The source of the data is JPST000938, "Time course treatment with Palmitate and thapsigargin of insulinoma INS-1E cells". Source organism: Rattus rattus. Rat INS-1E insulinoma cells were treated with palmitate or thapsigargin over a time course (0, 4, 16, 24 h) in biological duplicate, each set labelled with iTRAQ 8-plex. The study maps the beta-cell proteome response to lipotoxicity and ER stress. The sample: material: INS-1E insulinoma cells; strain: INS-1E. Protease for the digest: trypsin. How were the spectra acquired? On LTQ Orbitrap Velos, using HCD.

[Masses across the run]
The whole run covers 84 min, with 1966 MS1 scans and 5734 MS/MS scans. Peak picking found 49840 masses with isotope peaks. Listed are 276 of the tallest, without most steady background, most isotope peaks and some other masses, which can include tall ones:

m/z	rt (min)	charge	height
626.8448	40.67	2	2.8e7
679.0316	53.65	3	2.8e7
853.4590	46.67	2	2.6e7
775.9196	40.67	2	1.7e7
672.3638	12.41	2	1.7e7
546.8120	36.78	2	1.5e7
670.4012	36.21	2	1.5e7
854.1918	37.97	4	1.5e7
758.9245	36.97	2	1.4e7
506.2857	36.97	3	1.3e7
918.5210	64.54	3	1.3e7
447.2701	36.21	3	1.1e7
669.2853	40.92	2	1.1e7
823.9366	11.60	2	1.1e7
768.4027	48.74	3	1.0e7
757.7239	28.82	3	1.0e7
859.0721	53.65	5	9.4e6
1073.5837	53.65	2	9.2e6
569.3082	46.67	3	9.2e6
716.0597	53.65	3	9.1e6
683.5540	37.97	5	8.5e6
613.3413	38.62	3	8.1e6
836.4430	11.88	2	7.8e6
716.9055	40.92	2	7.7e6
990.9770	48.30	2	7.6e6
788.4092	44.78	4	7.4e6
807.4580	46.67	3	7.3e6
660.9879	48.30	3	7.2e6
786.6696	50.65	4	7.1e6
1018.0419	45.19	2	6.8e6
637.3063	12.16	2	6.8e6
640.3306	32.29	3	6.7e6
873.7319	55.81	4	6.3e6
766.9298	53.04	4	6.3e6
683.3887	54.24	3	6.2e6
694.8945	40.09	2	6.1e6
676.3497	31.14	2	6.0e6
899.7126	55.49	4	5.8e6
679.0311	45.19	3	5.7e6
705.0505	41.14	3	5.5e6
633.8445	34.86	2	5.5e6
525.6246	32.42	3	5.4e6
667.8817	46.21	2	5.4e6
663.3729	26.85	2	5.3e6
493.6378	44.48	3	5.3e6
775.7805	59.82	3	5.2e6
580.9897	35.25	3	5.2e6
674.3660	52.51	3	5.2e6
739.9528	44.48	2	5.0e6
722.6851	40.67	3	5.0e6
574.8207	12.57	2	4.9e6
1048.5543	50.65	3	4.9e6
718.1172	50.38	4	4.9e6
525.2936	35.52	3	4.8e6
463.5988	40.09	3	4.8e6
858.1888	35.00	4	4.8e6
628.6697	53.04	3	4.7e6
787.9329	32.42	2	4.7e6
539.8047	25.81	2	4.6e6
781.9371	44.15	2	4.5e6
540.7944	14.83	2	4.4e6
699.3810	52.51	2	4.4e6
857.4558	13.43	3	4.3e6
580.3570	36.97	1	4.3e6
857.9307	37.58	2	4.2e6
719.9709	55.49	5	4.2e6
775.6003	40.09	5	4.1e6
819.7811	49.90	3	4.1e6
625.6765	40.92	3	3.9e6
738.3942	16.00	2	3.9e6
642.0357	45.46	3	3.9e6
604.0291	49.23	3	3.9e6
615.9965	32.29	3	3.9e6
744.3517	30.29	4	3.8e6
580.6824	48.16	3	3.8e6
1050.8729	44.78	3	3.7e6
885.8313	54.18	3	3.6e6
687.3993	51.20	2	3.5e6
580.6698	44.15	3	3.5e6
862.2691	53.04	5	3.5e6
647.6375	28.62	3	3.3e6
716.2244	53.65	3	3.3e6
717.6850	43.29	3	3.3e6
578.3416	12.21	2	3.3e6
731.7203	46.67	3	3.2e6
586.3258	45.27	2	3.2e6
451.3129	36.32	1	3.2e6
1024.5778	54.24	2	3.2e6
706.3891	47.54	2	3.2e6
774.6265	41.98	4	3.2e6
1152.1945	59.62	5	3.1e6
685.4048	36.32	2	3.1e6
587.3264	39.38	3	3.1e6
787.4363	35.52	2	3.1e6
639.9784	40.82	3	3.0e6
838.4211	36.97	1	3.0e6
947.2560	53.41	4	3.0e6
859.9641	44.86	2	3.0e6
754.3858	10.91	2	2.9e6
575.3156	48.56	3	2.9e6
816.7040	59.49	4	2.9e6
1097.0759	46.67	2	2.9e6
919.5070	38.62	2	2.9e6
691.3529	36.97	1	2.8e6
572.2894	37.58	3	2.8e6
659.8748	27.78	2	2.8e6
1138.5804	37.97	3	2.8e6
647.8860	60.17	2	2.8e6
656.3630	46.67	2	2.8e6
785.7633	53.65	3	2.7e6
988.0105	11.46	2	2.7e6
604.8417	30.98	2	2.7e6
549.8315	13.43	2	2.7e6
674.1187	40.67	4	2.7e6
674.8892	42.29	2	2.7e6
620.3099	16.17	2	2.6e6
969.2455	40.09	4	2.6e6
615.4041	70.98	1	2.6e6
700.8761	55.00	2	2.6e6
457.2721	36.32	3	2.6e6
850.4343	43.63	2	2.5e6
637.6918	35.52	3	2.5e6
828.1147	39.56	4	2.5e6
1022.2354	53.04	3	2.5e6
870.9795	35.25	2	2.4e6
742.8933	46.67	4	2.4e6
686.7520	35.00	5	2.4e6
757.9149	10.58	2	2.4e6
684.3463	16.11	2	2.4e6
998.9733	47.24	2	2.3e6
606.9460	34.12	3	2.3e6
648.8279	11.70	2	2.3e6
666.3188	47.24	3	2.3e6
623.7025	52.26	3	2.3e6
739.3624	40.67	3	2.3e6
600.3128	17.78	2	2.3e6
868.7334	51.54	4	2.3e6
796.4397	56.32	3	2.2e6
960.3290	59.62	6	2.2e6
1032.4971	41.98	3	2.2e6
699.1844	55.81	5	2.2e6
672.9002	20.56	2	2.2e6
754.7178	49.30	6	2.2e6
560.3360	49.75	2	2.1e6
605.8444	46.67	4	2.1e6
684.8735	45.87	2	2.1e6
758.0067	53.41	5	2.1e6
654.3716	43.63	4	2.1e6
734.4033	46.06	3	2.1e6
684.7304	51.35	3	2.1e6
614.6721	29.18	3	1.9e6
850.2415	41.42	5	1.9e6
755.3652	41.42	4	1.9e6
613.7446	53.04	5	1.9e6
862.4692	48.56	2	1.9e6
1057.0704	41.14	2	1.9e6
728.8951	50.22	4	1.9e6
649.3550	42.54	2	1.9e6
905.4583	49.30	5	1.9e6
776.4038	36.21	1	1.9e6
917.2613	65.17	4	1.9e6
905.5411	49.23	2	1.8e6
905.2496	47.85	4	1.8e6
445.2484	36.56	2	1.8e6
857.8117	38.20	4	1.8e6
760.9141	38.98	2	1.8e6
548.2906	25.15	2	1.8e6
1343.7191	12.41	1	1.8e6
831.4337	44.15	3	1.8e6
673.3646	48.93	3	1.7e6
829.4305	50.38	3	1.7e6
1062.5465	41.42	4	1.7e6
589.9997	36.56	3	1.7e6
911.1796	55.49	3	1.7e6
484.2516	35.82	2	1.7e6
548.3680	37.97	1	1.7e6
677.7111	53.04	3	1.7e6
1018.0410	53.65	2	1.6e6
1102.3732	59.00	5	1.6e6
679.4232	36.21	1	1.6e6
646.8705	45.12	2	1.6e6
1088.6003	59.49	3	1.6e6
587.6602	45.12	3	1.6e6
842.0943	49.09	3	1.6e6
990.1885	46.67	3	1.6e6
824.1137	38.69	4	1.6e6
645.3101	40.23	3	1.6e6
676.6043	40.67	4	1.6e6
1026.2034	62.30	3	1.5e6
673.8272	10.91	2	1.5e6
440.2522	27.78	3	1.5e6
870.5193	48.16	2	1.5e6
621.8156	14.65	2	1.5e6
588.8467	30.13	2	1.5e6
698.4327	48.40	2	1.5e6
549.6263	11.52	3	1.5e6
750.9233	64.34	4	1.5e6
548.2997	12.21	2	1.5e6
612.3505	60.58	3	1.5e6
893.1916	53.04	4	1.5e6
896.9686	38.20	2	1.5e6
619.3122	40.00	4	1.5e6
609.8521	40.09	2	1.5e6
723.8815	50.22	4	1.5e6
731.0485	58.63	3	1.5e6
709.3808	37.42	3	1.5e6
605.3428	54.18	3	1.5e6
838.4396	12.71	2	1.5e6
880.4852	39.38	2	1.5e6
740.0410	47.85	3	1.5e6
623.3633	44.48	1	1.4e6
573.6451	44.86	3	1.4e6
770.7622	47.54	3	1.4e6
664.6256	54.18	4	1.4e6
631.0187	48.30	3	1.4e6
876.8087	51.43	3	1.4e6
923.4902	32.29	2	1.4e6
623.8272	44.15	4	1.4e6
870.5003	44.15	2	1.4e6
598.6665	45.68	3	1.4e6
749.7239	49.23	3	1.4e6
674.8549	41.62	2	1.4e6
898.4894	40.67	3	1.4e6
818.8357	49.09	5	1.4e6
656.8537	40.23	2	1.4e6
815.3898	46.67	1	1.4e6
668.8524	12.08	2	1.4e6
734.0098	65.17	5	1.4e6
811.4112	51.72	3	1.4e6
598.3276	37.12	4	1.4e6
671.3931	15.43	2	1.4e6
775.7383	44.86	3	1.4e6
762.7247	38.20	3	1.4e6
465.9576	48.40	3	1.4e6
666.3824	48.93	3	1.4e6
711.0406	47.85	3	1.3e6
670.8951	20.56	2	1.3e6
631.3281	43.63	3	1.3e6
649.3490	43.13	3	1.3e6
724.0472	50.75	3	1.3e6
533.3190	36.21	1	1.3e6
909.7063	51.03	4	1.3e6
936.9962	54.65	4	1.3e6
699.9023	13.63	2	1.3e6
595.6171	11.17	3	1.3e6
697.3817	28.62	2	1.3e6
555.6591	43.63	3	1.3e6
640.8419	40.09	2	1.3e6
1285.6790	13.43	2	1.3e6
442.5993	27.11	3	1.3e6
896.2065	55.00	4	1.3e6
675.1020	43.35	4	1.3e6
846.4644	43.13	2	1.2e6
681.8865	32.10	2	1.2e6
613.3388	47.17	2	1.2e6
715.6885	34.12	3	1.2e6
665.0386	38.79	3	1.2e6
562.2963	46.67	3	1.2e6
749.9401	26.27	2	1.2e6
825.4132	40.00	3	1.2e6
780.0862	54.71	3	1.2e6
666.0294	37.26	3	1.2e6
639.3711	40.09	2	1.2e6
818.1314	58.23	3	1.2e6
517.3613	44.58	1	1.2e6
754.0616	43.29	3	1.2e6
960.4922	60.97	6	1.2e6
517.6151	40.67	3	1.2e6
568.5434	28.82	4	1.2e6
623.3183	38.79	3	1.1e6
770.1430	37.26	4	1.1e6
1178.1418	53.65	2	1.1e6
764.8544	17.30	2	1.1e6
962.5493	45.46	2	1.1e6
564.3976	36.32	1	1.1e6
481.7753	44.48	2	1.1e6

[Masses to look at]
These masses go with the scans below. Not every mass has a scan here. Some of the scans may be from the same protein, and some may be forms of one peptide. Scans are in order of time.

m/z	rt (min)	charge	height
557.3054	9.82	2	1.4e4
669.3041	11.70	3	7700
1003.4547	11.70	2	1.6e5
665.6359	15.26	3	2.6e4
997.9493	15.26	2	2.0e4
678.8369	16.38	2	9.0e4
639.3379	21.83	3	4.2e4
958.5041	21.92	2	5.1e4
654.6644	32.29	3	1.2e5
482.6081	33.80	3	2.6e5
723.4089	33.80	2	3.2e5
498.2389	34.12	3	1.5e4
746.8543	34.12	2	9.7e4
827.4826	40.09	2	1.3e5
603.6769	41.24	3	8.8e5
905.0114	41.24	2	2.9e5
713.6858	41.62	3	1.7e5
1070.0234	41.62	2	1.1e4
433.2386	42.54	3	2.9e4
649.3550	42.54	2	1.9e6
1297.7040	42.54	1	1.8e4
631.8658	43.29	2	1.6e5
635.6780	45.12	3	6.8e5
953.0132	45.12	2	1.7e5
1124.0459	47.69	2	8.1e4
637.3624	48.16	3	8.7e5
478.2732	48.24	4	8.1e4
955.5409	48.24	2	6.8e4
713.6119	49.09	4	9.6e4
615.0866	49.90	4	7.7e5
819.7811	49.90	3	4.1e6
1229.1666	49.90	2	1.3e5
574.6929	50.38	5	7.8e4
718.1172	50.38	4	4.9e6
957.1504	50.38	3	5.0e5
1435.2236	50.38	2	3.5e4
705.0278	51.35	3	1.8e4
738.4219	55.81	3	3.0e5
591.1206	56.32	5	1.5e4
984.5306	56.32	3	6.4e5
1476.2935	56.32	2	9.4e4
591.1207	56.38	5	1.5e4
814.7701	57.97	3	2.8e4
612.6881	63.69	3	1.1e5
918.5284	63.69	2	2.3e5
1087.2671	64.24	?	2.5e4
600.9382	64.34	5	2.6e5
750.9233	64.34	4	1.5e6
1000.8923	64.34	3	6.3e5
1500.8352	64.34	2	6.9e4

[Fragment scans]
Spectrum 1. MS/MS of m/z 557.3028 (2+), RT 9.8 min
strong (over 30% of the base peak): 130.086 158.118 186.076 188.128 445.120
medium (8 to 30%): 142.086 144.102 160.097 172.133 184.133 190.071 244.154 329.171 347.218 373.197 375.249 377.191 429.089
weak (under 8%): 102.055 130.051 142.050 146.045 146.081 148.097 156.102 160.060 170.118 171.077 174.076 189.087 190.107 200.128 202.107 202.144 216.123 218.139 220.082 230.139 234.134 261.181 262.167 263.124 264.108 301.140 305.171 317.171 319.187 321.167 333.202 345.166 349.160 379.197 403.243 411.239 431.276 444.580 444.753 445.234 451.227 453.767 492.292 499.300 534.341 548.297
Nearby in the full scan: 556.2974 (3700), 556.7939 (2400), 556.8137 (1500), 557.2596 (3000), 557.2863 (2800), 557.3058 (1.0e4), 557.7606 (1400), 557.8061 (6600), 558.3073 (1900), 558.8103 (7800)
Potential peptides: no reliable match

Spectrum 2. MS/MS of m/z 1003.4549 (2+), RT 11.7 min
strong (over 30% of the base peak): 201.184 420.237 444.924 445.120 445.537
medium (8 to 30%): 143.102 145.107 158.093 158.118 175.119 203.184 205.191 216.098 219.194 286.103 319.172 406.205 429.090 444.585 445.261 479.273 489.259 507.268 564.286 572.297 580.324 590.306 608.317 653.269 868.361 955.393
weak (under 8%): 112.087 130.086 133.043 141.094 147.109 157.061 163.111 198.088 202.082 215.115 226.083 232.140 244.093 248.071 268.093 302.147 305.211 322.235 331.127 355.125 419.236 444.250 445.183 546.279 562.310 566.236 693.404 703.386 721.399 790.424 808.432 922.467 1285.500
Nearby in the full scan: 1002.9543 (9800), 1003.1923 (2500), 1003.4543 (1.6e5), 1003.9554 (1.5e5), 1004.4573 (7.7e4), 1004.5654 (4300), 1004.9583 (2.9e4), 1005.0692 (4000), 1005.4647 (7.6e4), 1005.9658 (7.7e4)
Potential peptides:
#1 (itraq8)-DSTISNESSQSC(cam)SSGR (0.99)
Source protein: Small G protein signaling modulator 1 (Sgsm1, A0A8I6A6E1, Rattus norvegicus)
Peak assignments:
m/z 112.09: R-NH3 immonium
m/z 133.04: C(cam) immonium
m/z 158.09: y1-NH3
m/z 175.12: y1
m/z 215.12: y2-NH3
m/z 232.14: y2
m/z 302.15: y3-NH3
m/z 305.21: whole tag
m/z 319.17: y3
m/z 331.13: internal SNE
m/z 406.21: y4
m/z 420.24: b1
m/z 479.27: a2
m/z 489.26: b2-H2O
m/z 507.27: b2
m/z 566.24: y5
m/z 580.32: a3
m/z 590.31: b3-H2O
m/z 608.32: b3
m/z 653.27: y6
m/z 693.40: a4
m/z 703.39: b4-H2O
m/z 721.40: b4
m/z 790.42: b5-H2O
m/z 808.43: b5
m/z 868.36: y8
m/z 922.47: b6
m/z 955.39: y9
m/z 1285.50: y12

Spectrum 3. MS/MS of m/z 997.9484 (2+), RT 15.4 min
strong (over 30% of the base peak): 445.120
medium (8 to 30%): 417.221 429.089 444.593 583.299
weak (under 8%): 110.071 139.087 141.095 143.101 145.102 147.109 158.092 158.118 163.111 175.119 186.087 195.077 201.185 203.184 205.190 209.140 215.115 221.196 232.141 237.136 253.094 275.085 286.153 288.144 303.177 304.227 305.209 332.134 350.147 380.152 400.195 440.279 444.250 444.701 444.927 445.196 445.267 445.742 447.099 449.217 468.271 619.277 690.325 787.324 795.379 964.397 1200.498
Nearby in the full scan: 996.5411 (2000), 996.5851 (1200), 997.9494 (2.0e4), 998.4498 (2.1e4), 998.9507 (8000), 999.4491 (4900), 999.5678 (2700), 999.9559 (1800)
Potential peptides:
#1 (itraq8)-YDPDHVC(cam)NASDNAGR (0.99)
Source protein: Selenoprotein O (Selenoo, B2GVA1, Rattus norvegicus)
Peak assignments:
m/z 110.07: H immonium
m/z 158.09: y1-NH3
m/z 175.12: y1
m/z 215.12: y2-NH3
m/z 232.14: y2
m/z 286.15: y3-NH3
m/z 303.18: y3
m/z 305.21: whole tag
m/z 350.15: internal PDH
m/z 400.20: y4-NH3
m/z 417.22: y4
m/z 440.28: a1
m/z 449.22: internal PDHV
m/z 468.27: b1
m/z 583.30: b2
m/z 619.28: y6
m/z 690.33: y7
m/z 787.32: y8-NH3
m/z 795.38: b4
m/z 964.40: y9
m/z 1200.50: y11

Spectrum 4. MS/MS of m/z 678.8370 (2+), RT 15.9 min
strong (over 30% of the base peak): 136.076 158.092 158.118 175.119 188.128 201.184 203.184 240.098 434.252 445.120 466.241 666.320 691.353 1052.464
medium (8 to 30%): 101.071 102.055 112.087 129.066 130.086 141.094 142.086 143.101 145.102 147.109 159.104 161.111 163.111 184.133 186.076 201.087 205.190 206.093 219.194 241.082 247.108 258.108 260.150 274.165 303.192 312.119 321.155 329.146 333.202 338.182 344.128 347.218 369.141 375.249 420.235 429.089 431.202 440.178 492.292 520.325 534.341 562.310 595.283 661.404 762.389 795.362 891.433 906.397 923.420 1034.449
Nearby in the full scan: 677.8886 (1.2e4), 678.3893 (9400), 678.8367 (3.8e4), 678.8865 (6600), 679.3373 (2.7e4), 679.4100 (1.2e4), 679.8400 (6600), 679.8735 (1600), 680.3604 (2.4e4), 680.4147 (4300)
Potential peptides:
#1 (itraq8)-EQEAEQYR (0.99)
Source protein: GA binding protein transcription factor subunit beta 2 (Gabpb2, D3ZSD3, Rattus norvegicus)
Peak assignments:
m/z 101.07: Q immonium
m/z 102.06: E immonium
m/z 112.09: R-NH3 immonium
m/z 136.08: Y immonium
m/z 158.09: y1-NH3
m/z 175.12: y1
m/z 321.16: y2-NH3
m/z 329.15: internal QEA
m/z 338.18: y2
m/z 434.25: b1
m/z 466.24: y3
m/z 562.31: b2
m/z 595.28: y4
m/z 666.32: y5
m/z 691.35: b3
m/z 762.39: b4
m/z 795.36: y6
m/z 891.43: b5
m/z 906.40: y7-NH3
m/z 923.42: y7

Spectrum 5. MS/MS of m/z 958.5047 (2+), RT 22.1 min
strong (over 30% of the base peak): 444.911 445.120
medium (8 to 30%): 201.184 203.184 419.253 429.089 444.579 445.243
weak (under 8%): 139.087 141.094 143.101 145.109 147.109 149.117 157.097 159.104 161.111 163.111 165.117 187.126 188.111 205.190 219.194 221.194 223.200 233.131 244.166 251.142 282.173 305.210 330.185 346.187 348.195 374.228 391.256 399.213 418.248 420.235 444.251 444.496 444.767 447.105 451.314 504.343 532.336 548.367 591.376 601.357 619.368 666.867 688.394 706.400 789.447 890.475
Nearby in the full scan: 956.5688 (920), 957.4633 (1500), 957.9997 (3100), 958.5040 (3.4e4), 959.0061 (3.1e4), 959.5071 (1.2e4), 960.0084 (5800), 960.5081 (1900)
Potential peptides:
#1 (itraq8)-NLSSTTEDESPK(itraq8) (0.99)
Source protein: Ladinin 1 (Lad1, G3V779, Rattus norvegicus)
Peak assignments:
m/z 305.21: whole tag
m/z 391.26: a1
m/z 419.25: b1
m/z 451.31: y1
m/z 504.34: a2
m/z 532.34: b2
m/z 548.37: y2
m/z 591.38: a3
m/z 601.36: b3-H2O
m/z 619.37: b3
m/z 688.39: b4-H2O
m/z 706.40: b4
m/z 890.48: b6-H2O

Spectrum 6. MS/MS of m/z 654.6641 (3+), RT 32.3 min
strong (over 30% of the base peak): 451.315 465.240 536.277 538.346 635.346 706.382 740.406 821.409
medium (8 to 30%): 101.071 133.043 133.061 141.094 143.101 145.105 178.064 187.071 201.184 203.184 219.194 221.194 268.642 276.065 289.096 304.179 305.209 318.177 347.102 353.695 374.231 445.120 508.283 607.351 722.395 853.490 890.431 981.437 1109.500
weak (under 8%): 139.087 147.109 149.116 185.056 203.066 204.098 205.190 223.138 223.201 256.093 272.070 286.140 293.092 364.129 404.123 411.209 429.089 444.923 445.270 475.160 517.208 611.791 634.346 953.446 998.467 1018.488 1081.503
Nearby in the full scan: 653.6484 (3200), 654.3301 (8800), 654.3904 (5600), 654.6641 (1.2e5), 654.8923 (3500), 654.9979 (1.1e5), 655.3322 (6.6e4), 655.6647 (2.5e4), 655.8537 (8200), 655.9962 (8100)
Potential peptides:
#1 (itraq8)-C(cam)AVADC(cam)QLSDSK(itraq8) (0.99)
Source protein: Family with sequence similarity 135, member A (Fam135a, A0A8I5ZQV8, Rattus norvegicus)
Peak assignments:
m/z 101.07: Q immonium
m/z 133.04: C(cam) immonium
m/z 185.06: internal SD-H2O
m/z 187.07: internal AD
m/z 203.07: internal SD
m/z 276.07: internal DC(cam)
m/z 286.14: internal VAD
m/z 289.10: internal C(cam)Q
m/z 305.21: whole tag
m/z 347.10: internal ADC(cam)
m/z 404.12: internal DC(cam)Q
m/z 451.32: y1
m/z 465.24: b1
m/z 475.16: internal ADC(cam)Q
m/z 508.28: a2
m/z 517.21: internal DC(cam)QL
m/z 536.28: b2
m/z 538.35: y2
m/z 607.35: a3
m/z 635.35: b3
m/z 706.38: b4
m/z 722.40: y4-H2O
m/z 740.41: y4
m/z 821.41: b5
m/z 853.49: y5
m/z 953.45: a6
m/z 981.44: b6
m/z 1081.50: a7
m/z 1109.50: b7

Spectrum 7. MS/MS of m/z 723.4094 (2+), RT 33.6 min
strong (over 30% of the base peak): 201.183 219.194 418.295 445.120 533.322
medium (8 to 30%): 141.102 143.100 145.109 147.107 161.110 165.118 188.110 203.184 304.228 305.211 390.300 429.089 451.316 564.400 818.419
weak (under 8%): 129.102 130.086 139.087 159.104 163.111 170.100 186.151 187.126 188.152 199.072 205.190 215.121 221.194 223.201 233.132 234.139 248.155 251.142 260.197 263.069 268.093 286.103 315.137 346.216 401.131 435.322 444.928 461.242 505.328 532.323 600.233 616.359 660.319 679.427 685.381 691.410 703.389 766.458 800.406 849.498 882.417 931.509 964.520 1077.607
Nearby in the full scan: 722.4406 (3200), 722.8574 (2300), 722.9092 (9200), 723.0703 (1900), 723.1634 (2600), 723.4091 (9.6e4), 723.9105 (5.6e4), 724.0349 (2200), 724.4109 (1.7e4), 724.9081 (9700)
Potential peptides:
#1 (itraq8)-LDM(ox)SDLK(itraq8) (0.99)
Source protein: Acyl-CoA desaturase 1 (Scd1, P07308, Rattus norvegicus) (or a close relative)
Peak assignments:
m/z 305.21: whole tag
m/z 390.30: a1
m/z 418.30: b1
m/z 451.32: y1
m/z 505.33: a2
m/z 533.32: b2
m/z 564.40: y2
m/z 616.36: b3-CH4SO
m/z 679.43: y3
m/z 691.41: precursor-CH4SO++
m/z 703.39: b4-CH4SO
m/z 766.46: y4
m/z 818.42: b5-CH4SO
m/z 849.50: y5-CH4SO
m/z 882.42: b5
m/z 931.51: b6-CH4SO
m/z 964.52: y6-CH4SO

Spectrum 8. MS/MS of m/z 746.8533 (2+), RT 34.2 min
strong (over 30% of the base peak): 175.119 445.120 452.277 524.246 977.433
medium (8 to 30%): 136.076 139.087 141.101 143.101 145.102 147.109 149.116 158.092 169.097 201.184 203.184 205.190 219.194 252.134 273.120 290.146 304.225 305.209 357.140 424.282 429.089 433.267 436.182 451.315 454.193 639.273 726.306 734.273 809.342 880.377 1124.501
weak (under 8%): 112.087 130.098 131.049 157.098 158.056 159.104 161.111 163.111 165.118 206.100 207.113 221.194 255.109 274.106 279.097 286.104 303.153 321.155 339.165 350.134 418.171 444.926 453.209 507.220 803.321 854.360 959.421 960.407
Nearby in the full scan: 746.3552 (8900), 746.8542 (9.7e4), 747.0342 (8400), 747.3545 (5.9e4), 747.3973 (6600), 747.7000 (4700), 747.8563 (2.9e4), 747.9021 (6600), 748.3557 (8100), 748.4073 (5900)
Potential peptides:
#1 (itraq8)-FPAM(ox)SDAYDR (0.99)
Source protein: Purine nucleoside phosphorylase (Pnp, P85973, Rattus norvegicus)
Peak assignments:
m/z 112.09: R-NH3 immonium
m/z 136.08: Y immonium
m/z 158.09: y1-NH3
m/z 175.12: y1
m/z 273.12: y2-NH3
m/z 274.11: internal SDA
m/z 290.15: y2
m/z 305.21: whole tag
m/z 350.13: internal DAY
m/z 424.28: a1
m/z 436.18: y3-NH3
m/z 452.28: b1
m/z 453.21: y3
m/z 507.22: y4-NH3
m/z 524.25: y4
m/z 639.27: y5
m/z 726.31: y6
m/z 809.34: y7-CH4SO
m/z 880.38: y8-CH4SO
m/z 977.43: y9-CH4SO

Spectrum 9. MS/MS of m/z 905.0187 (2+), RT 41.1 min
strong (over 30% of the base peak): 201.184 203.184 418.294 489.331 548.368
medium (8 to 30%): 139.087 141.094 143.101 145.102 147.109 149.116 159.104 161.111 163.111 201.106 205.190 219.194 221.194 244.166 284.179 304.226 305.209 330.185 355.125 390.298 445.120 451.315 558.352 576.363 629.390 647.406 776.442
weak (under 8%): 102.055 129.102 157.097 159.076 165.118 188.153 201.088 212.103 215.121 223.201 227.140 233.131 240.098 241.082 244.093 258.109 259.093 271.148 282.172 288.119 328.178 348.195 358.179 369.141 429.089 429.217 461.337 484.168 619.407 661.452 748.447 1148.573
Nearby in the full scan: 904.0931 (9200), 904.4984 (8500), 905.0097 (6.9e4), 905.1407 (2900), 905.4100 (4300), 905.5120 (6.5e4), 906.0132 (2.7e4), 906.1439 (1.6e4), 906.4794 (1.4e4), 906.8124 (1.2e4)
Potential peptides:
#1 (itraq8)-LASAEEQDLPK(itraq8) (0.90)
Source protein: Phosphoacetylglucosamine mutase (Pgm3, A6I1U8, Rattus norvegicus)
Peak assignments:
m/z 102.06: E immonium
m/z 288.12: internal SAE
m/z 305.21: whole tag
m/z 390.30: a1
m/z 418.29: b1
m/z 451.32: y1
m/z 461.34: a2
m/z 489.33: b2
m/z 548.37: y2
m/z 558.35: b3-H2O
m/z 576.36: b3
m/z 619.41: a4
m/z 629.39: b4-H2O
m/z 647.41: b4
m/z 661.45: y3
m/z 748.45: a5
m/z 776.44: b5
m/z 1148.57: b8

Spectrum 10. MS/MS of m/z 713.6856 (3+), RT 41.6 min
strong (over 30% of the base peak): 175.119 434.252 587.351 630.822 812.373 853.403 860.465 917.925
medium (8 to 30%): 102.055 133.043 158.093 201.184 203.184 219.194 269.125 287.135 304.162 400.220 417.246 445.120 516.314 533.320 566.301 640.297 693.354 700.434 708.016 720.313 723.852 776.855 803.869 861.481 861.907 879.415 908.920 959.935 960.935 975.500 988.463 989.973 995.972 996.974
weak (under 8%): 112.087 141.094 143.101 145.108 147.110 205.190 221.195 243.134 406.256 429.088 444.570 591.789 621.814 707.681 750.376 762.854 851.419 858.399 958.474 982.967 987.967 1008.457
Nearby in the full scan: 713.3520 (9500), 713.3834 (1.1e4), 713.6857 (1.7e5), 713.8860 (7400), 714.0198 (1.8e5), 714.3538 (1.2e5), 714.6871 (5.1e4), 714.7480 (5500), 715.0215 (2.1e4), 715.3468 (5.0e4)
Potential peptides:
#1 (itraq8)-EVC(cam)GEERDC(cam)IAVLER (0.99)
Source protein: Serine/threonine-protein phosphatase 4 regulatory subunit 1 (Ppp4r1, Q8VI02, Rattus norvegicus)
Peak assignments:
m/z 102.06: E immonium
m/z 112.09: R-NH3 immonium
m/z 133.04: C(cam) immonium
m/z 158.09: y1-NH3
m/z 175.12: y1
m/z 243.13: internal LE
m/z 287.14: y2-NH3
m/z 304.16: y2
m/z 400.22: y3-NH3
m/z 406.26: a1
m/z 417.25: y3
m/z 434.25: b1
m/z 516.31: y4
m/z 533.32: b2
m/z 566.30: y9++
m/z 587.35: y5
m/z 621.81: y10-H2O++
m/z 630.82: y10++
m/z 640.30: b8++
m/z 693.35: b3
m/z 700.43: y6
m/z 707.68: precursor-H2O+++
m/z 708.02: precursor-NH3+++
m/z 720.31: b9++
m/z 723.85: y12++
m/z 750.38: b4
m/z 776.86: b10++
m/z 803.87: y13++
m/z 812.37: b11++
m/z 851.42: a5
m/z 853.40: y14++
m/z 860.47: y7
m/z 861.48: y7 isotope
m/z 861.91: b12++
m/z 879.42: b5
m/z 958.47: y8-NH3
m/z 975.50: y8
m/z 982.97: b14++
m/z 1008.46: b6

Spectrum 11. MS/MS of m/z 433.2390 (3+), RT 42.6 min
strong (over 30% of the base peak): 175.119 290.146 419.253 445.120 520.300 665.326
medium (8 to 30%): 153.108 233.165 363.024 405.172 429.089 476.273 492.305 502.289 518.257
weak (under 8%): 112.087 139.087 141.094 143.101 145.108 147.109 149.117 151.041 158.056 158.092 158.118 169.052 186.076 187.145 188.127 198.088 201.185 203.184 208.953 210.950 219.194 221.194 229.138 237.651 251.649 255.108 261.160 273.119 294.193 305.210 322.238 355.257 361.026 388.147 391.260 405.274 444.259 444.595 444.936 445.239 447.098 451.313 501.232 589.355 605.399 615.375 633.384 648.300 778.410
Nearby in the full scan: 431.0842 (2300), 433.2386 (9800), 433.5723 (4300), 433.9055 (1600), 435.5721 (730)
Potential peptides:
#1 (itraq8)-NTLFLDDR (0.99)
Source protein: Acid ceramidase (Asah1, Q6P7S1, Rattus norvegicus)
Peak assignments:
m/z 112.09: R-NH3 immonium
m/z 158.09: y1-NH3
m/z 175.12: y1
m/z 233.17: internal LF-CO
m/z 261.16: internal LF
m/z 273.12: y2-NH3
m/z 290.15: y2
m/z 305.21: whole tag
m/z 388.15: y3-NH3
m/z 391.26: a1
m/z 405.17: y3
m/z 419.25: b1
m/z 492.31: a2
m/z 501.23: y4-NH3
m/z 502.29: b2-H2O
m/z 518.26: y4
m/z 520.30: b2
m/z 615.38: b3-H2O
m/z 633.38: b3
m/z 648.30: y5-NH3
m/z 665.33: y5
m/z 778.41: y6

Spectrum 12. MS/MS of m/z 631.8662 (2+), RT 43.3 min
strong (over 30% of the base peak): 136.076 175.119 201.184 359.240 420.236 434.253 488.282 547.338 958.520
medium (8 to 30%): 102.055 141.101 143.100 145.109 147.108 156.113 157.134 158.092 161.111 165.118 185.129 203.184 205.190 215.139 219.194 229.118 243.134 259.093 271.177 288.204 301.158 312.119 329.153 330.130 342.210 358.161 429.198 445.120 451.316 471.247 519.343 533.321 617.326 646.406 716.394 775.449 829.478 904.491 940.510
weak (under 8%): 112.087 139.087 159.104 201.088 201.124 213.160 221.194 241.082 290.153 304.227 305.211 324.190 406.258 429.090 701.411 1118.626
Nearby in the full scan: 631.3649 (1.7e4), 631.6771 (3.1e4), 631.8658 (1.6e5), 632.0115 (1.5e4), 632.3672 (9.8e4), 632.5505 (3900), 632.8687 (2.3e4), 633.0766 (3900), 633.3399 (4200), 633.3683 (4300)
Potential peptides:
#1 (itraq8)-EIVEEAIR (0.99)
Source protein: Nuclear restricted protein in brain (Enc1, A0A8I5Y5L9, Rattus norvegicus)
Peak assignments:
m/z 102.06: E immonium
m/z 112.09: R-NH3 immonium
m/z 157.13: internal AI-CO
m/z 158.09: y1-NH3
m/z 175.12: y1
m/z 185.13: internal AI
m/z 201.09: internal EA
m/z 201.12: internal VE-CO
m/z 213.16: internal IV
m/z 229.12: internal VE
m/z 241.08: internal EE-H2O
m/z 259.09: internal EE
m/z 271.18: y2-NH3
m/z 288.20: y2
m/z 305.21: whole tag
m/z 312.12: internal EEA-H2O
m/z 330.13: internal EEA
m/z 342.21: y3-NH3
m/z 358.16: internal VEE
m/z 359.24: y3
m/z 406.26: a1
m/z 429.20: internal VEEA
m/z 434.25: b1
m/z 471.25: internal IVEE
m/z 488.28: y4
m/z 519.34: a2
m/z 547.34: b2
m/z 617.33: y5
m/z 646.41: b3
m/z 716.39: y6
m/z 775.45: b4
m/z 829.48: y7
m/z 904.49: b5

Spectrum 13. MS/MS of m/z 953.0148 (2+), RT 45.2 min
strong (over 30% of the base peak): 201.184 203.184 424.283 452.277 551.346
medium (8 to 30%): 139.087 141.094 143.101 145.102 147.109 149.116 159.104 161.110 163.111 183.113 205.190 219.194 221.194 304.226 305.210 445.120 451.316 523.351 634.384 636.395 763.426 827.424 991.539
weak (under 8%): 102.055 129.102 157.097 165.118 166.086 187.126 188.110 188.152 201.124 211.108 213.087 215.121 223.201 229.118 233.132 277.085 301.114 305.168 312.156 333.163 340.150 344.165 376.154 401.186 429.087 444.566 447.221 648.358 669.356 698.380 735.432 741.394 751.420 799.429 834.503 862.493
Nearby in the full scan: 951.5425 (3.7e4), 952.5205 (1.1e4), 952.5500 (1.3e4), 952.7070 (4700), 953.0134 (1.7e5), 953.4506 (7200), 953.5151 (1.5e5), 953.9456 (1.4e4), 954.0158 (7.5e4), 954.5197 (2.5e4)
Potential peptides:
#1 (itraq8)-FVM(ox)EVEVDGQK(itraq8) (0.99)
Source protein: Spermatid perinuclear RNA-binding protein (Strbp, Q9JKU6, Rattus norvegicus) (or a close relative)
Peak assignments:
m/z 102.06: E immonium
m/z 301.11: internal DGQ
m/z 305.21: whole tag
m/z 376.15: internal VM(ox)E
m/z 424.28: a1
m/z 451.32: y1
m/z 452.28: b1
m/z 523.35: a2
m/z 551.35: b2
m/z 634.38: b3-CH4SO
m/z 636.40: y3
m/z 698.38: b3
m/z 751.42: y4
m/z 763.43: b4-CH4SO
m/z 799.43: a4
m/z 827.42: b4
m/z 862.49: b5-CH4SO
m/z 991.54: b6-CH4SO

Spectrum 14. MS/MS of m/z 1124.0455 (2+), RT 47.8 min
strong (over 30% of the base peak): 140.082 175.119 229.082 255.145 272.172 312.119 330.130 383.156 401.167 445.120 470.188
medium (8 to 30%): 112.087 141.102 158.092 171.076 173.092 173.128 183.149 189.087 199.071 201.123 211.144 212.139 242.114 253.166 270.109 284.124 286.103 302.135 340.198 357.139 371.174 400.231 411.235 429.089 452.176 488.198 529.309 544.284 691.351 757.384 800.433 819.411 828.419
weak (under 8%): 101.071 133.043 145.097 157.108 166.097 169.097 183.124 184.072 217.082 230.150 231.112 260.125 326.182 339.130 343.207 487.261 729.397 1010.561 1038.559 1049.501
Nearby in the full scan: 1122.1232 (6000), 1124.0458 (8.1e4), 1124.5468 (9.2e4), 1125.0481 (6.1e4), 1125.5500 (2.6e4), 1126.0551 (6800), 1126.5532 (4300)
Potential peptides:
#1 (ac)-ADTASLRAPLC(cam)TEQFGSGAPR (0.99)
Source protein: RUS family member 1 (Rusf1, Q499P8, Rattus norvegicus)
Peak assignments:
m/z 101.07: Q immonium
m/z 112.09: R-NH3 immonium
m/z 133.04: C(cam) immonium
m/z 141.10: internal AP-CO
m/z 145.10: internal TA-CO
m/z 157.11: y1-H2O
m/z 158.09: y1-NH3
m/z 169.10: internal AP
m/z 173.09: internal TA
m/z 173.13: internal SL-CO
m/z 175.12: y1
m/z 183.15: internal PL-CO
m/z 189.09: internal DT-CO
m/z 199.07: internal DT-H2O
m/z 201.12: internal SL
m/z 211.14: internal PL
m/z 217.08: internal DT
m/z 229.08: b2
m/z 242.11: internal TAS-H2O
m/z 255.15: y2-NH3
m/z 260.13: internal TAS
m/z 272.17: y2
m/z 302.14: a3
m/z 312.12: b3-H2O
m/z 326.18: y3-NH3
m/z 330.13: b3
m/z 343.21: y3
m/z 371.17: internal PLC(cam)
m/z 383.16: b4-H2O
m/z 400.23: y4
m/z 401.17: b4
m/z 470.19: b5-H2O
m/z 487.26: y5
m/z 488.20: b5
m/z 544.28: y6
m/z 691.35: y7
m/z 729.40: a7
m/z 757.38: b7
m/z 800.43: a8
m/z 819.41: y8
m/z 828.42: b8
m/z 1010.56: a10
m/z 1038.56: b10
m/z 1049.50: y10

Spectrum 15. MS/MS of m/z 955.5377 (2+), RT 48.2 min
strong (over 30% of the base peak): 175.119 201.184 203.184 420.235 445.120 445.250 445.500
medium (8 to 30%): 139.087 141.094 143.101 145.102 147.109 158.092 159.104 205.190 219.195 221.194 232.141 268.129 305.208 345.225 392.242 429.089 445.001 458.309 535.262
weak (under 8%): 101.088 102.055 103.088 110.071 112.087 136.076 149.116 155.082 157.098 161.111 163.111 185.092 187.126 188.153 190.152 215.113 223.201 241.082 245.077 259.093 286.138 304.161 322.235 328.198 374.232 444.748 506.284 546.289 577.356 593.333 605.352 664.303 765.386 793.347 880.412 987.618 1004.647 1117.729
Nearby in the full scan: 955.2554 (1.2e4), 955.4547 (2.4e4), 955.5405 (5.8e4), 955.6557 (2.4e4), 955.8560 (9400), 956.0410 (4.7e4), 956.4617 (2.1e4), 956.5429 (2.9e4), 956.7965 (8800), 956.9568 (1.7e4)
Potential peptides:
#1 (itraq8)-N(deam)DEELNK(itraq8)LLGR (0.99)
Source protein: Histone H2A type 1-C (P0C169, Rattus norvegicus) (or a close relative)
Peak assignments:
m/z 102.06: E immonium
m/z 112.09: R-NH3 immonium
m/z 158.09: y1-NH3
m/z 175.12: y1
m/z 215.11: y2-NH3
m/z 232.14: y2
m/z 305.21: whole tag
m/z 328.20: y3-NH3
m/z 345.23: y3
m/z 392.24: a1
m/z 420.24: b1
m/z 458.31: y4
m/z 535.26: b2
m/z 664.30: b3
m/z 793.35: b4
m/z 987.62: y6-NH3
m/z 1004.65: y6
m/z 1117.73: y7

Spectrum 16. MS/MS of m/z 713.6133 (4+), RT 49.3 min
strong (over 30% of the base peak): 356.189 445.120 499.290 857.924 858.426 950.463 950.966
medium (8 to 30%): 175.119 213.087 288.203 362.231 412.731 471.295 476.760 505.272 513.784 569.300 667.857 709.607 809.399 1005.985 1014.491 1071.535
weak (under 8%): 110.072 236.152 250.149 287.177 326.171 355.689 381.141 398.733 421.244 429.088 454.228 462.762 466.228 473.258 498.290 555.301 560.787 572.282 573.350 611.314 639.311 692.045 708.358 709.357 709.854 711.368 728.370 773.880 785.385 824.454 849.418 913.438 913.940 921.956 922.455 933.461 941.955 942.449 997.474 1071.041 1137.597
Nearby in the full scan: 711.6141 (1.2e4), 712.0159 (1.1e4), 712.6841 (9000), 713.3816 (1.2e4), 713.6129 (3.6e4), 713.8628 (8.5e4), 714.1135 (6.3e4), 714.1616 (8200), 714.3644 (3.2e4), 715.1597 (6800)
Potential peptides:
#1 (itraq8)-GHPDLQGQPAD(-h2o)DIFESIGDRELR (0.45)
#2 (itraq8)-GHPDLQGQPADD(-h2o)IFESIGDRELR (0.45)
The fragments leave the site open.
Source protein: Protein ERGIC-53 (Lman1, Q62902, Rattus norvegicus)
Peak assignments, assuming the first:
m/z 110.07: H immonium
m/z 175.12: y1
m/z 213.09: internal PD
m/z 250.15: b2++
m/z 287.18: y4++
m/z 288.20: y2
m/z 326.17: internal PDL
m/z 356.19: b4++
m/z 362.23: b1
m/z 381.14: internal PAD(-h2o)D
m/z 412.73: b5++
m/z 454.23: internal PDLQ
m/z 471.30: a2
m/z 473.26: y8++
m/z 476.76: b6++
m/z 499.29: b2
m/z 505.27: b7++
m/z 560.79: b8-NH3++
m/z 569.30: b8++
m/z 572.28: y15+++
m/z 573.35: y4
m/z 611.31: y10++
m/z 639.31: internal PDLQGQ
m/z 667.86: y11++
m/z 709.36: precursor-NH3++++
m/z 709.61: precursor-NH3++++ isotope
m/z 709.85: precursor-NH3++++ 2nd isotope
m/z 711.37: b4
m/z 728.37: y6-NH3
m/z 773.88: y13++
m/z 809.40: y14++
m/z 824.45: b5
m/z 849.42: y15-NH3++
m/z 857.92: y15++
m/z 858.43: y15++ isotope
m/z 913.44: y16-NH3++
m/z 913.94: y16-NH3++ isotope
m/z 921.96: y16++
m/z 922.46: y16++ isotope
m/z 941.96: y17-NH3++
m/z 942.45: y17-NH3++ isotope
m/z 950.46: y17++
m/z 950.97: y17++ isotope
m/z 997.47: b16++
m/z 1005.99: y18-NH3++
m/z 1014.49: y18++
m/z 1071.04: y19++
m/z 1071.54: y19++ isotope
m/z 1137.60: b8

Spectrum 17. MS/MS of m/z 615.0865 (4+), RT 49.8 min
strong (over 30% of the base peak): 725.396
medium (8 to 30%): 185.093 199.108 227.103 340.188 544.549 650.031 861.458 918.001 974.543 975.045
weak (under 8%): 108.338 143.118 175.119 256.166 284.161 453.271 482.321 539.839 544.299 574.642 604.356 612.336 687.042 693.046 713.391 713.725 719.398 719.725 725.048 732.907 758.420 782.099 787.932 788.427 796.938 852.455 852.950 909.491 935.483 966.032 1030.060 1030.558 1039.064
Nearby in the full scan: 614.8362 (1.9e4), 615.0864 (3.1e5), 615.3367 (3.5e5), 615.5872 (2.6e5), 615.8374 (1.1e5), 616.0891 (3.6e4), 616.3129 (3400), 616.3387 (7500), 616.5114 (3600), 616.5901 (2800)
Potential peptides:
#1 (ac)-AAVPELLEQQEEDRSK(itraq8)LR (0.99)
Source protein: Sorting nexin-5 (Snx5, B1H267, Rattus norvegicus)
Peak assignments:
m/z 175.12: y1
m/z 185.09: b2
m/z 199.11: internal PE-CO
m/z 227.10: internal PE
m/z 256.17: a3
m/z 284.16: b3
m/z 340.19: internal PEL
m/z 453.27: internal PELL
m/z 482.32: y5++
m/z 539.84: y6++
m/z 544.30: y15++++
m/z 544.55: y15++++ isotope
m/z 574.64: y11+++
m/z 604.36: y7++
m/z 612.34: y12+++
m/z 650.03: y13+++
m/z 693.05: y14+++
m/z 725.40: y15+++
m/z 732.91: y9++
m/z 758.42: y16+++
m/z 782.10: y17+++
m/z 787.93: y10-H2O++
m/z 788.43: y10-NH3++
m/z 796.94: y10++
m/z 852.46: y11-H2O++
m/z 852.95: y11-NH3++
m/z 861.46: y11++
m/z 909.49: y12-NH3++
m/z 918.00: y12++
m/z 966.03: y13-NH3++
m/z 974.54: y13++
m/z 975.05: y13++ isotope
m/z 1030.06: y14-H2O++
m/z 1030.56: y14-NH3++
m/z 1039.06: y14++

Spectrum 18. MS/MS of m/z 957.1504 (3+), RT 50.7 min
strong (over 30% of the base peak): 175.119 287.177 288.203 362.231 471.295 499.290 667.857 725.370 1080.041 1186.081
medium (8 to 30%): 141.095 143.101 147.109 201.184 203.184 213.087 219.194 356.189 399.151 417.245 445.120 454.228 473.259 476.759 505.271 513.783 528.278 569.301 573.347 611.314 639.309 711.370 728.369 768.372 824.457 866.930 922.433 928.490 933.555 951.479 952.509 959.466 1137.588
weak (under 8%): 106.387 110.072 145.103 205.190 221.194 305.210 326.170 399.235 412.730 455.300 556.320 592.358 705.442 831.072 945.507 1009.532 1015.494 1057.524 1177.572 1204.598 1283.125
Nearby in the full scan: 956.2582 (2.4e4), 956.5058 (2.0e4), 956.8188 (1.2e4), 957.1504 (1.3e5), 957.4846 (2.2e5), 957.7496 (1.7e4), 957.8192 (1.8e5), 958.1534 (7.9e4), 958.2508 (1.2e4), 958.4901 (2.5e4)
Potential peptides:
#1 (itraq8)-GHPDLQGQPADDIFESIGDRELR (0.99)
Source protein: Protein ERGIC-53 (Lman1, Q62902, Rattus norvegicus)
Peak assignments:
m/z 110.07: H immonium
m/z 175.12: y1
m/z 213.09: internal PD
m/z 287.18: y4++
m/z 288.20: y2
m/z 305.21: whole tag
m/z 326.17: internal PDL
m/z 356.19: b4++
m/z 362.23: b1
m/z 399.15: internal PADD
m/z 399.24: y3-H2O
m/z 412.73: b5++
m/z 417.25: y3
m/z 454.23: internal PDLQ
m/z 471.30: a2
m/z 473.26: y8++
m/z 476.76: b6++
m/z 499.29: b2
m/z 505.27: b7++
m/z 556.32: y4-NH3
m/z 569.30: b8++
m/z 573.35: y4
m/z 611.31: y10++
m/z 639.31: internal PDLQGQ
m/z 667.86: y11++
m/z 711.37: b4
m/z 725.37: y12++
m/z 728.37: y6-NH3
m/z 768.37: b12++
m/z 824.46: b5
m/z 866.93: y15++
m/z 922.43: y16-NH3++
m/z 928.49: y8-NH3
m/z 945.51: y8
m/z 951.48: precursor-NH3+++
m/z 952.51: b6
m/z 959.47: y17++
m/z 1009.53: b7
m/z 1057.52: y9-NH3
m/z 1080.04: y19++
m/z 1137.59: b8
m/z 1177.57: y21-NH3++
m/z 1186.08: y21++
m/z 1204.60: y10-NH3
m/z 1283.13: b21-NH3++

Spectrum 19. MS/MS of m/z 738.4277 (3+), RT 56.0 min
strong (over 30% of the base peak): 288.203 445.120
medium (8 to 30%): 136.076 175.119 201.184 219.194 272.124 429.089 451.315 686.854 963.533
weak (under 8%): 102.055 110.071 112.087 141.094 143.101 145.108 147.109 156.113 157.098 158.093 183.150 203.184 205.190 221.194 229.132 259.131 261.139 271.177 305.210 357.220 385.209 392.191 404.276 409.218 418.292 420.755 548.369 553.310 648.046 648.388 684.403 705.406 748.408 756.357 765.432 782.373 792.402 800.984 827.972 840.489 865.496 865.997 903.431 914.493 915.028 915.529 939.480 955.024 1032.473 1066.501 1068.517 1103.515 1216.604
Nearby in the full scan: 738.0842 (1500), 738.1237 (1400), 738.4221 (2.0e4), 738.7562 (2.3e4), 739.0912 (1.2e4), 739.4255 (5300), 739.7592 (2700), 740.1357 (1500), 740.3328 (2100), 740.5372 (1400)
Potential peptides: no confident match

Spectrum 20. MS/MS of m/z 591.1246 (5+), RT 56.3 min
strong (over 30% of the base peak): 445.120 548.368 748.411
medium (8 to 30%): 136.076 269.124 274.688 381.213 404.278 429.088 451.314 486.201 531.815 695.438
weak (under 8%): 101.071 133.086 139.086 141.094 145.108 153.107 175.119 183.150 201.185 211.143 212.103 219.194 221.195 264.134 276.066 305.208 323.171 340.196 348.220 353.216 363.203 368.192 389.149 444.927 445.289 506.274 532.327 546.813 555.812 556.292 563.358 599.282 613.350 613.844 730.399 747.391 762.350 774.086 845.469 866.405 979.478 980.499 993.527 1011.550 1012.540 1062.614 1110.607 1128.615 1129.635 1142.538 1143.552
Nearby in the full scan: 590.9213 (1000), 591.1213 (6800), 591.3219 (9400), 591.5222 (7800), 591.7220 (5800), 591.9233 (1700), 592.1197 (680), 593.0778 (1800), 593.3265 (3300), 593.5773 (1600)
Potential peptides:
#1 (itraq8)-VQTDPPSVPIC(cam)DLYPNGVFPK(itraq8) (0.90)
Source protein: Methionine aminopeptidase 2 (Metap2, P38062, Rattus norvegicus)
Peak assignments:
m/z 101.07: Q immonium
m/z 136.08: Y immonium
m/z 183.15: internal PI-CO
m/z 211.14: internal PI
m/z 212.10: internal PN
m/z 269.12: internal PNG
m/z 274.69: y2++
m/z 276.07: internal C(cam)D
m/z 305.21: whole tag
m/z 348.22: y3++
m/z 368.19: internal PNGV
m/z 381.21: internal PPSV
m/z 389.15: internal IC(cam)D
m/z 404.28: b1
m/z 451.31: y1
m/z 486.20: internal PIC(cam)D
m/z 531.82: y7++
m/z 532.33: b2
m/z 548.37: y2
m/z 599.28: internal PIC(cam)DL
m/z 613.35: y8++
m/z 613.84: y8++ isotope
m/z 695.44: y3
m/z 730.40: b4-H2O
m/z 748.41: b4
m/z 762.35: internal PIC(cam)DLY
m/z 845.47: b5
m/z 1011.55: b7-H2O
m/z 1012.54: b7-NH3
m/z 1062.61: y7
m/z 1110.61: b8-H2O
m/z 1128.62: b8
m/z 1129.64: b8 isotope

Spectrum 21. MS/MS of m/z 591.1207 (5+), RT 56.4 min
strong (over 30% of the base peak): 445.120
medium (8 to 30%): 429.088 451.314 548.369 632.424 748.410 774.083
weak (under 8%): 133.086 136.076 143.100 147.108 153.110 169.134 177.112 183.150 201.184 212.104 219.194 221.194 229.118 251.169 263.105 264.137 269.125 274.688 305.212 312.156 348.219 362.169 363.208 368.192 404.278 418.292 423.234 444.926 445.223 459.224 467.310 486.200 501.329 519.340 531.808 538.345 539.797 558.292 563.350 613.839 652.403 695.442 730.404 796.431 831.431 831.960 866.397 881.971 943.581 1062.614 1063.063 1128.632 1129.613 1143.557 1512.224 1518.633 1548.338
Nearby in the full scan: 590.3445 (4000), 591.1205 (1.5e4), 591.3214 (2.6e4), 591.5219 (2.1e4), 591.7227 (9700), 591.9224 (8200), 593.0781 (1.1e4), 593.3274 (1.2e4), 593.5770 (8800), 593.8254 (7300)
The same precursor as scan 20 and at about the same time. The peaks in common include that scan's b8, y1, y2, y2++, y3, y3++, y7 and y7++.
Potential peptides:
#1 (itraq8)-VQTDPPSVPIC(cam)DLYPNGVFPK(itraq8) (0.90)
Source protein: Methionine aminopeptidase 2 (Metap2, P38062, Rattus norvegicus)
Peak assignments:
m/z 136.08: Y immonium
m/z 274.69: y2++
m/z 305.21: whole tag
m/z 348.22: y3++
m/z 404.28: b1
m/z 451.31: y1
m/z 531.81: y7++
m/z 548.37: y2
m/z 695.44: y3
m/z 730.40: b4-H2O
m/z 748.41: b4
m/z 1062.61: y7
m/z 1128.63: b8

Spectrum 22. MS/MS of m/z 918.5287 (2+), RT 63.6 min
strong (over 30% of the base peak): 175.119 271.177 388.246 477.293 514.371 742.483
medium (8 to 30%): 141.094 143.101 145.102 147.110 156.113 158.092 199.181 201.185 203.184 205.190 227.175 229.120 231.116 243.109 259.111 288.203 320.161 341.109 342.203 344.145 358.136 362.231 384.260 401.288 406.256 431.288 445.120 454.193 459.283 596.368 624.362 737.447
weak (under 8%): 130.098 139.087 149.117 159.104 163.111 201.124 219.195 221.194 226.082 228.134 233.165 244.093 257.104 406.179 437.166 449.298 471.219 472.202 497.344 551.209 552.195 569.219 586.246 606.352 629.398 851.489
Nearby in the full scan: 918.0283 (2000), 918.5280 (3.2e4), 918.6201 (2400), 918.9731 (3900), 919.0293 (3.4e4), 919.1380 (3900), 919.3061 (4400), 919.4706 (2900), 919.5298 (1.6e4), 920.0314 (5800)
Potential peptides:
#1 (itraq8)-TAFLNQDLDLLLR (0.99)
Source protein: Alpha-N-acetylglucosaminidase (Naglu, D3ZZL3, Rattus norvegicus)
Peak assignments:
m/z 158.09: y1-NH3
m/z 175.12: y1
m/z 199.18: internal LL-CO
m/z 201.12: internal DL-CO
m/z 227.18: internal LL
m/z 228.13: internal LN
m/z 229.12: internal DL
m/z 243.11: internal NQ
m/z 244.09: internal QD
m/z 271.18: y2-NH3
m/z 288.20: y2
m/z 342.20: internal LDL
m/z 344.15: internal DLD
m/z 358.14: internal NQD
m/z 384.26: y3-NH3
m/z 401.29: y3
m/z 406.26: b1
m/z 449.30: a2
m/z 459.28: b2-H2O
m/z 471.22: internal LNQD
m/z 472.20: internal QDLD
m/z 477.29: b2
m/z 497.34: y4-NH3
m/z 514.37: y4
m/z 596.37: a3
m/z 606.35: b3-H2O
m/z 624.36: b3
m/z 629.40: y5
m/z 737.45: b4
m/z 742.48: y6
m/z 851.49: b5

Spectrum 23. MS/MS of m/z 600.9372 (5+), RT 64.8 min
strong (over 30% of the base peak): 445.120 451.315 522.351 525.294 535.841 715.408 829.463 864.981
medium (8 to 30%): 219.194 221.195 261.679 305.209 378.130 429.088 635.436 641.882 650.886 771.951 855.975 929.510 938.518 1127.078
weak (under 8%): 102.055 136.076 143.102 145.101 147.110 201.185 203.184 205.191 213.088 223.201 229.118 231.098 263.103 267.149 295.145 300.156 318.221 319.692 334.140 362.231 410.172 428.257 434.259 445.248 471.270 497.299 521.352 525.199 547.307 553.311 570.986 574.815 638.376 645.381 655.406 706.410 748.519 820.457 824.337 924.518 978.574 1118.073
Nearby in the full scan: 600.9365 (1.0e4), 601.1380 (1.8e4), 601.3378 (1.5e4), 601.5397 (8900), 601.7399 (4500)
Potential peptides:
#1 (itraq8)-GYIK(itraq8)ETELDAFFDDLLAK(itraq8) (0.99)
Source protein: Secretagogin (Scgn, Q6R556, Rattus norvegicus)
Peak assignments:
m/z 102.06: E immonium
m/z 136.08: Y immonium
m/z 213.09: internal ET-H2O
m/z 229.12: internal LD
m/z 231.10: internal ET
m/z 261.68: y2++
m/z 263.10: internal FD
m/z 267.15: internal FF-CO
m/z 295.15: internal FF
m/z 300.16: internal LDA
m/z 305.21: whole tag
m/z 318.22: y3++
m/z 334.14: internal DAF
m/z 362.23: b1
m/z 378.13: internal FDD
m/z 410.17: internal FFD
m/z 451.32: y1
m/z 497.30: a2
m/z 522.35: y2
m/z 525.20: internal FFDD
m/z 525.29: b2
m/z 535.84: b4++
m/z 635.44: y3
m/z 638.38: b3
m/z 641.88: b6-H2O++
m/z 650.89: b6++
m/z 706.41: b7-H2O++
m/z 715.41: b7++
m/z 748.52: y4
m/z 771.95: b8++
m/z 820.46: b9-H2O++
m/z 829.46: b9++
m/z 855.98: b10-H2O++
m/z 864.98: b10++
m/z 929.51: b11-H2O++
m/z 938.52: b11++
m/z 978.57: y6
m/z 1118.07: b14-H2O++
m/z 1127.08: b14++

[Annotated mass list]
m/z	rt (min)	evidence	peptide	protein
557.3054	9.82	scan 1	not assigned	-
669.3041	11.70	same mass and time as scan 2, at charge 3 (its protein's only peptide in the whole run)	(itraq8)-DSTISNESSQSC(cam)SSGR	Sgsm1 (rests on one peptide)
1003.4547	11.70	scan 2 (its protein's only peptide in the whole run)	(itraq8)-DSTISNESSQSC(cam)SSGR	Sgsm1 (rests on one peptide)
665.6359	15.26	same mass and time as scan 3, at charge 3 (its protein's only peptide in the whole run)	(itraq8)-YDPDHVC(cam)NASDNAGR	Selenoo (rests on one peptide)
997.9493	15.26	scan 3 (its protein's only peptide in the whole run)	(itraq8)-YDPDHVC(cam)NASDNAGR	Selenoo (rests on one peptide)
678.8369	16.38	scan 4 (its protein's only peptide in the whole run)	(itraq8)-EQEAEQYR	Gabpb2 (rests on one peptide)
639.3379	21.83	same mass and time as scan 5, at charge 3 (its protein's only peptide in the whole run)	(itraq8)-NLSSTTEDESPK(itraq8)	Lad1 (rests on one peptide)
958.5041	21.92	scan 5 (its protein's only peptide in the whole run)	(itraq8)-NLSSTTEDESPK(itraq8)	Lad1 (rests on one peptide)
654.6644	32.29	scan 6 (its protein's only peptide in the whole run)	(itraq8)-C(cam)AVADC(cam)QLSDSK(itraq8)	Fam135a (rests on one peptide)
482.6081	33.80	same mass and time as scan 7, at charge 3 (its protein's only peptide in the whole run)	(itraq8)-LDM(ox)SDLK(itraq8)	Scd1 (or a close relative) (rests on one peptide)
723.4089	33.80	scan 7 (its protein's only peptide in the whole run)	(itraq8)-LDM(ox)SDLK(itraq8)	Scd1 (or a close relative) (rests on one peptide)
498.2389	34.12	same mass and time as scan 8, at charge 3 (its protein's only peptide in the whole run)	(itraq8)-FPAM(ox)SDAYDR	Pnp (rests on one peptide)
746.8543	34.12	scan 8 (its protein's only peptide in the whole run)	(itraq8)-FPAM(ox)SDAYDR	Pnp (rests on one peptide)
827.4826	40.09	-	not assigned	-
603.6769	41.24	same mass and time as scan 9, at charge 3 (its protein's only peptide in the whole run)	(itraq8)-LASAEEQDLPK(itraq8)	Pgm3 (rests on one peptide)
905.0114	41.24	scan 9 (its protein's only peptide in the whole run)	(itraq8)-LASAEEQDLPK(itraq8)	Pgm3 (rests on one peptide)
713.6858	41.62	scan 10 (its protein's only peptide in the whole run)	(itraq8)-EVC(cam)GEERDC(cam)IAVLER	Ppp4r1 (rests on one peptide)
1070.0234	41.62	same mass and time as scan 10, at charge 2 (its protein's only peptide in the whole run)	(itraq8)-EVC(cam)GEERDC(cam)IAVLER	Ppp4r1 (rests on one peptide)
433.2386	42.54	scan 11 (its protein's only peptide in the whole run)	(itraq8)-NTLFLDDR	Asah1 (rests on one peptide)
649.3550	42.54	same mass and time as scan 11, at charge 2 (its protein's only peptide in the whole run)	(itraq8)-NTLFLDDR	Asah1 (rests on one peptide)
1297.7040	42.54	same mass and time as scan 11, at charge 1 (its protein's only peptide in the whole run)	(itraq8)-NTLFLDDR	Asah1 (rests on one peptide)
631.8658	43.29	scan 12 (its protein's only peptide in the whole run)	(itraq8)-EIVEEAIR	Enc1 (rests on one peptide)
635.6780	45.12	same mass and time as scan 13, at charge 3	(itraq8)-FVM(ox)EVEVDGQK(itraq8)	Strbp (or a close relative)
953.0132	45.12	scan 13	(itraq8)-FVM(ox)EVEVDGQK(itraq8)	Strbp (or a close relative)
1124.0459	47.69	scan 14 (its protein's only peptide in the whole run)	(ac)-ADTASLRAPLC(cam)TEQFGSGAPR	Rusf1 (rests on one peptide)
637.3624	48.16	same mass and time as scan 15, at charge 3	(itraq8)-N(deam)DEELNK(itraq8)LLGR	Histone H2A type 1-C (P0C169) (or a close relative)
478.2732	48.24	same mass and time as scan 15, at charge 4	(itraq8)-N(deam)DEELNK(itraq8)LLGR	Histone H2A type 1-C (P0C169) (or a close relative)
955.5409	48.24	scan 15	(itraq8)-N(deam)DEELNK(itraq8)LLGR	Histone H2A type 1-C (P0C169) (or a close relative)
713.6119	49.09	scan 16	(itraq8)-GHPDLQGQPAD(-h2o)DIFESIGDRELR (site uncertain)	Lman1
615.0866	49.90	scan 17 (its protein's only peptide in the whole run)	(ac)-AAVPELLEQQEEDRSK(itraq8)LR	Snx5 (rests on one peptide)
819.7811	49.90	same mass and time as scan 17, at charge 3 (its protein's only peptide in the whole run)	(ac)-AAVPELLEQQEEDRSK(itraq8)LR	Snx5 (rests on one peptide)
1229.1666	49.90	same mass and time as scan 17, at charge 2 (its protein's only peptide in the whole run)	(ac)-AAVPELLEQQEEDRSK(itraq8)LR	Snx5 (rests on one peptide)
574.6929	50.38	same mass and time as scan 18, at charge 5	(itraq8)-GHPDLQGQPADDIFESIGDRELR	Lman1
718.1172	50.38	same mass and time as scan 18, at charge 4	(itraq8)-GHPDLQGQPADDIFESIGDRELR	Lman1
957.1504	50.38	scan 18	(itraq8)-GHPDLQGQPADDIFESIGDRELR	Lman1
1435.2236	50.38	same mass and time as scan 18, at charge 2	(itraq8)-GHPDLQGQPADDIFESIGDRELR	Lman1
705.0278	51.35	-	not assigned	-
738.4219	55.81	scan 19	not assigned	-
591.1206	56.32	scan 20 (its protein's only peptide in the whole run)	(itraq8)-VQTDPPSVPIC(cam)DLYPNGVFPK(itraq8)	Metap2 (rests on one peptide)
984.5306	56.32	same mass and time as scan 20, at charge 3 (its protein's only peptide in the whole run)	(itraq8)-VQTDPPSVPIC(cam)DLYPNGVFPK(itraq8)	Metap2 (rests on one peptide)
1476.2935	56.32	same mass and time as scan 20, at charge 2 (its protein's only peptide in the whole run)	(itraq8)-VQTDPPSVPIC(cam)DLYPNGVFPK(itraq8)	Metap2 (rests on one peptide)
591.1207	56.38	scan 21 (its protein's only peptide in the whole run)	(itraq8)-VQTDPPSVPIC(cam)DLYPNGVFPK(itraq8)	Metap2 (rests on one peptide)
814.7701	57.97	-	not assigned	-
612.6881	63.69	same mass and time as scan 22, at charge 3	(itraq8)-TAFLNQDLDLLLR	Naglu
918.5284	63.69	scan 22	(itraq8)-TAFLNQDLDLLLR	Naglu
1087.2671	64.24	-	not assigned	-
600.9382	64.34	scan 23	(itraq8)-GYIK(itraq8)ETELDAFFDDLLAK(itraq8)	Scgn
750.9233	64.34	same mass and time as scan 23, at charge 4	(itraq8)-GYIK(itraq8)ETELDAFFDDLLAK(itraq8)	Scgn
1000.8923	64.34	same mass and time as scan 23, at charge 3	(itraq8)-GYIK(itraq8)ETELDAFFDDLLAK(itraq8)	Scgn
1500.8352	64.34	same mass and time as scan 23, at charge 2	(itraq8)-GYIK(itraq8)ETELDAFFDDLLAK(itraq8)	Scgn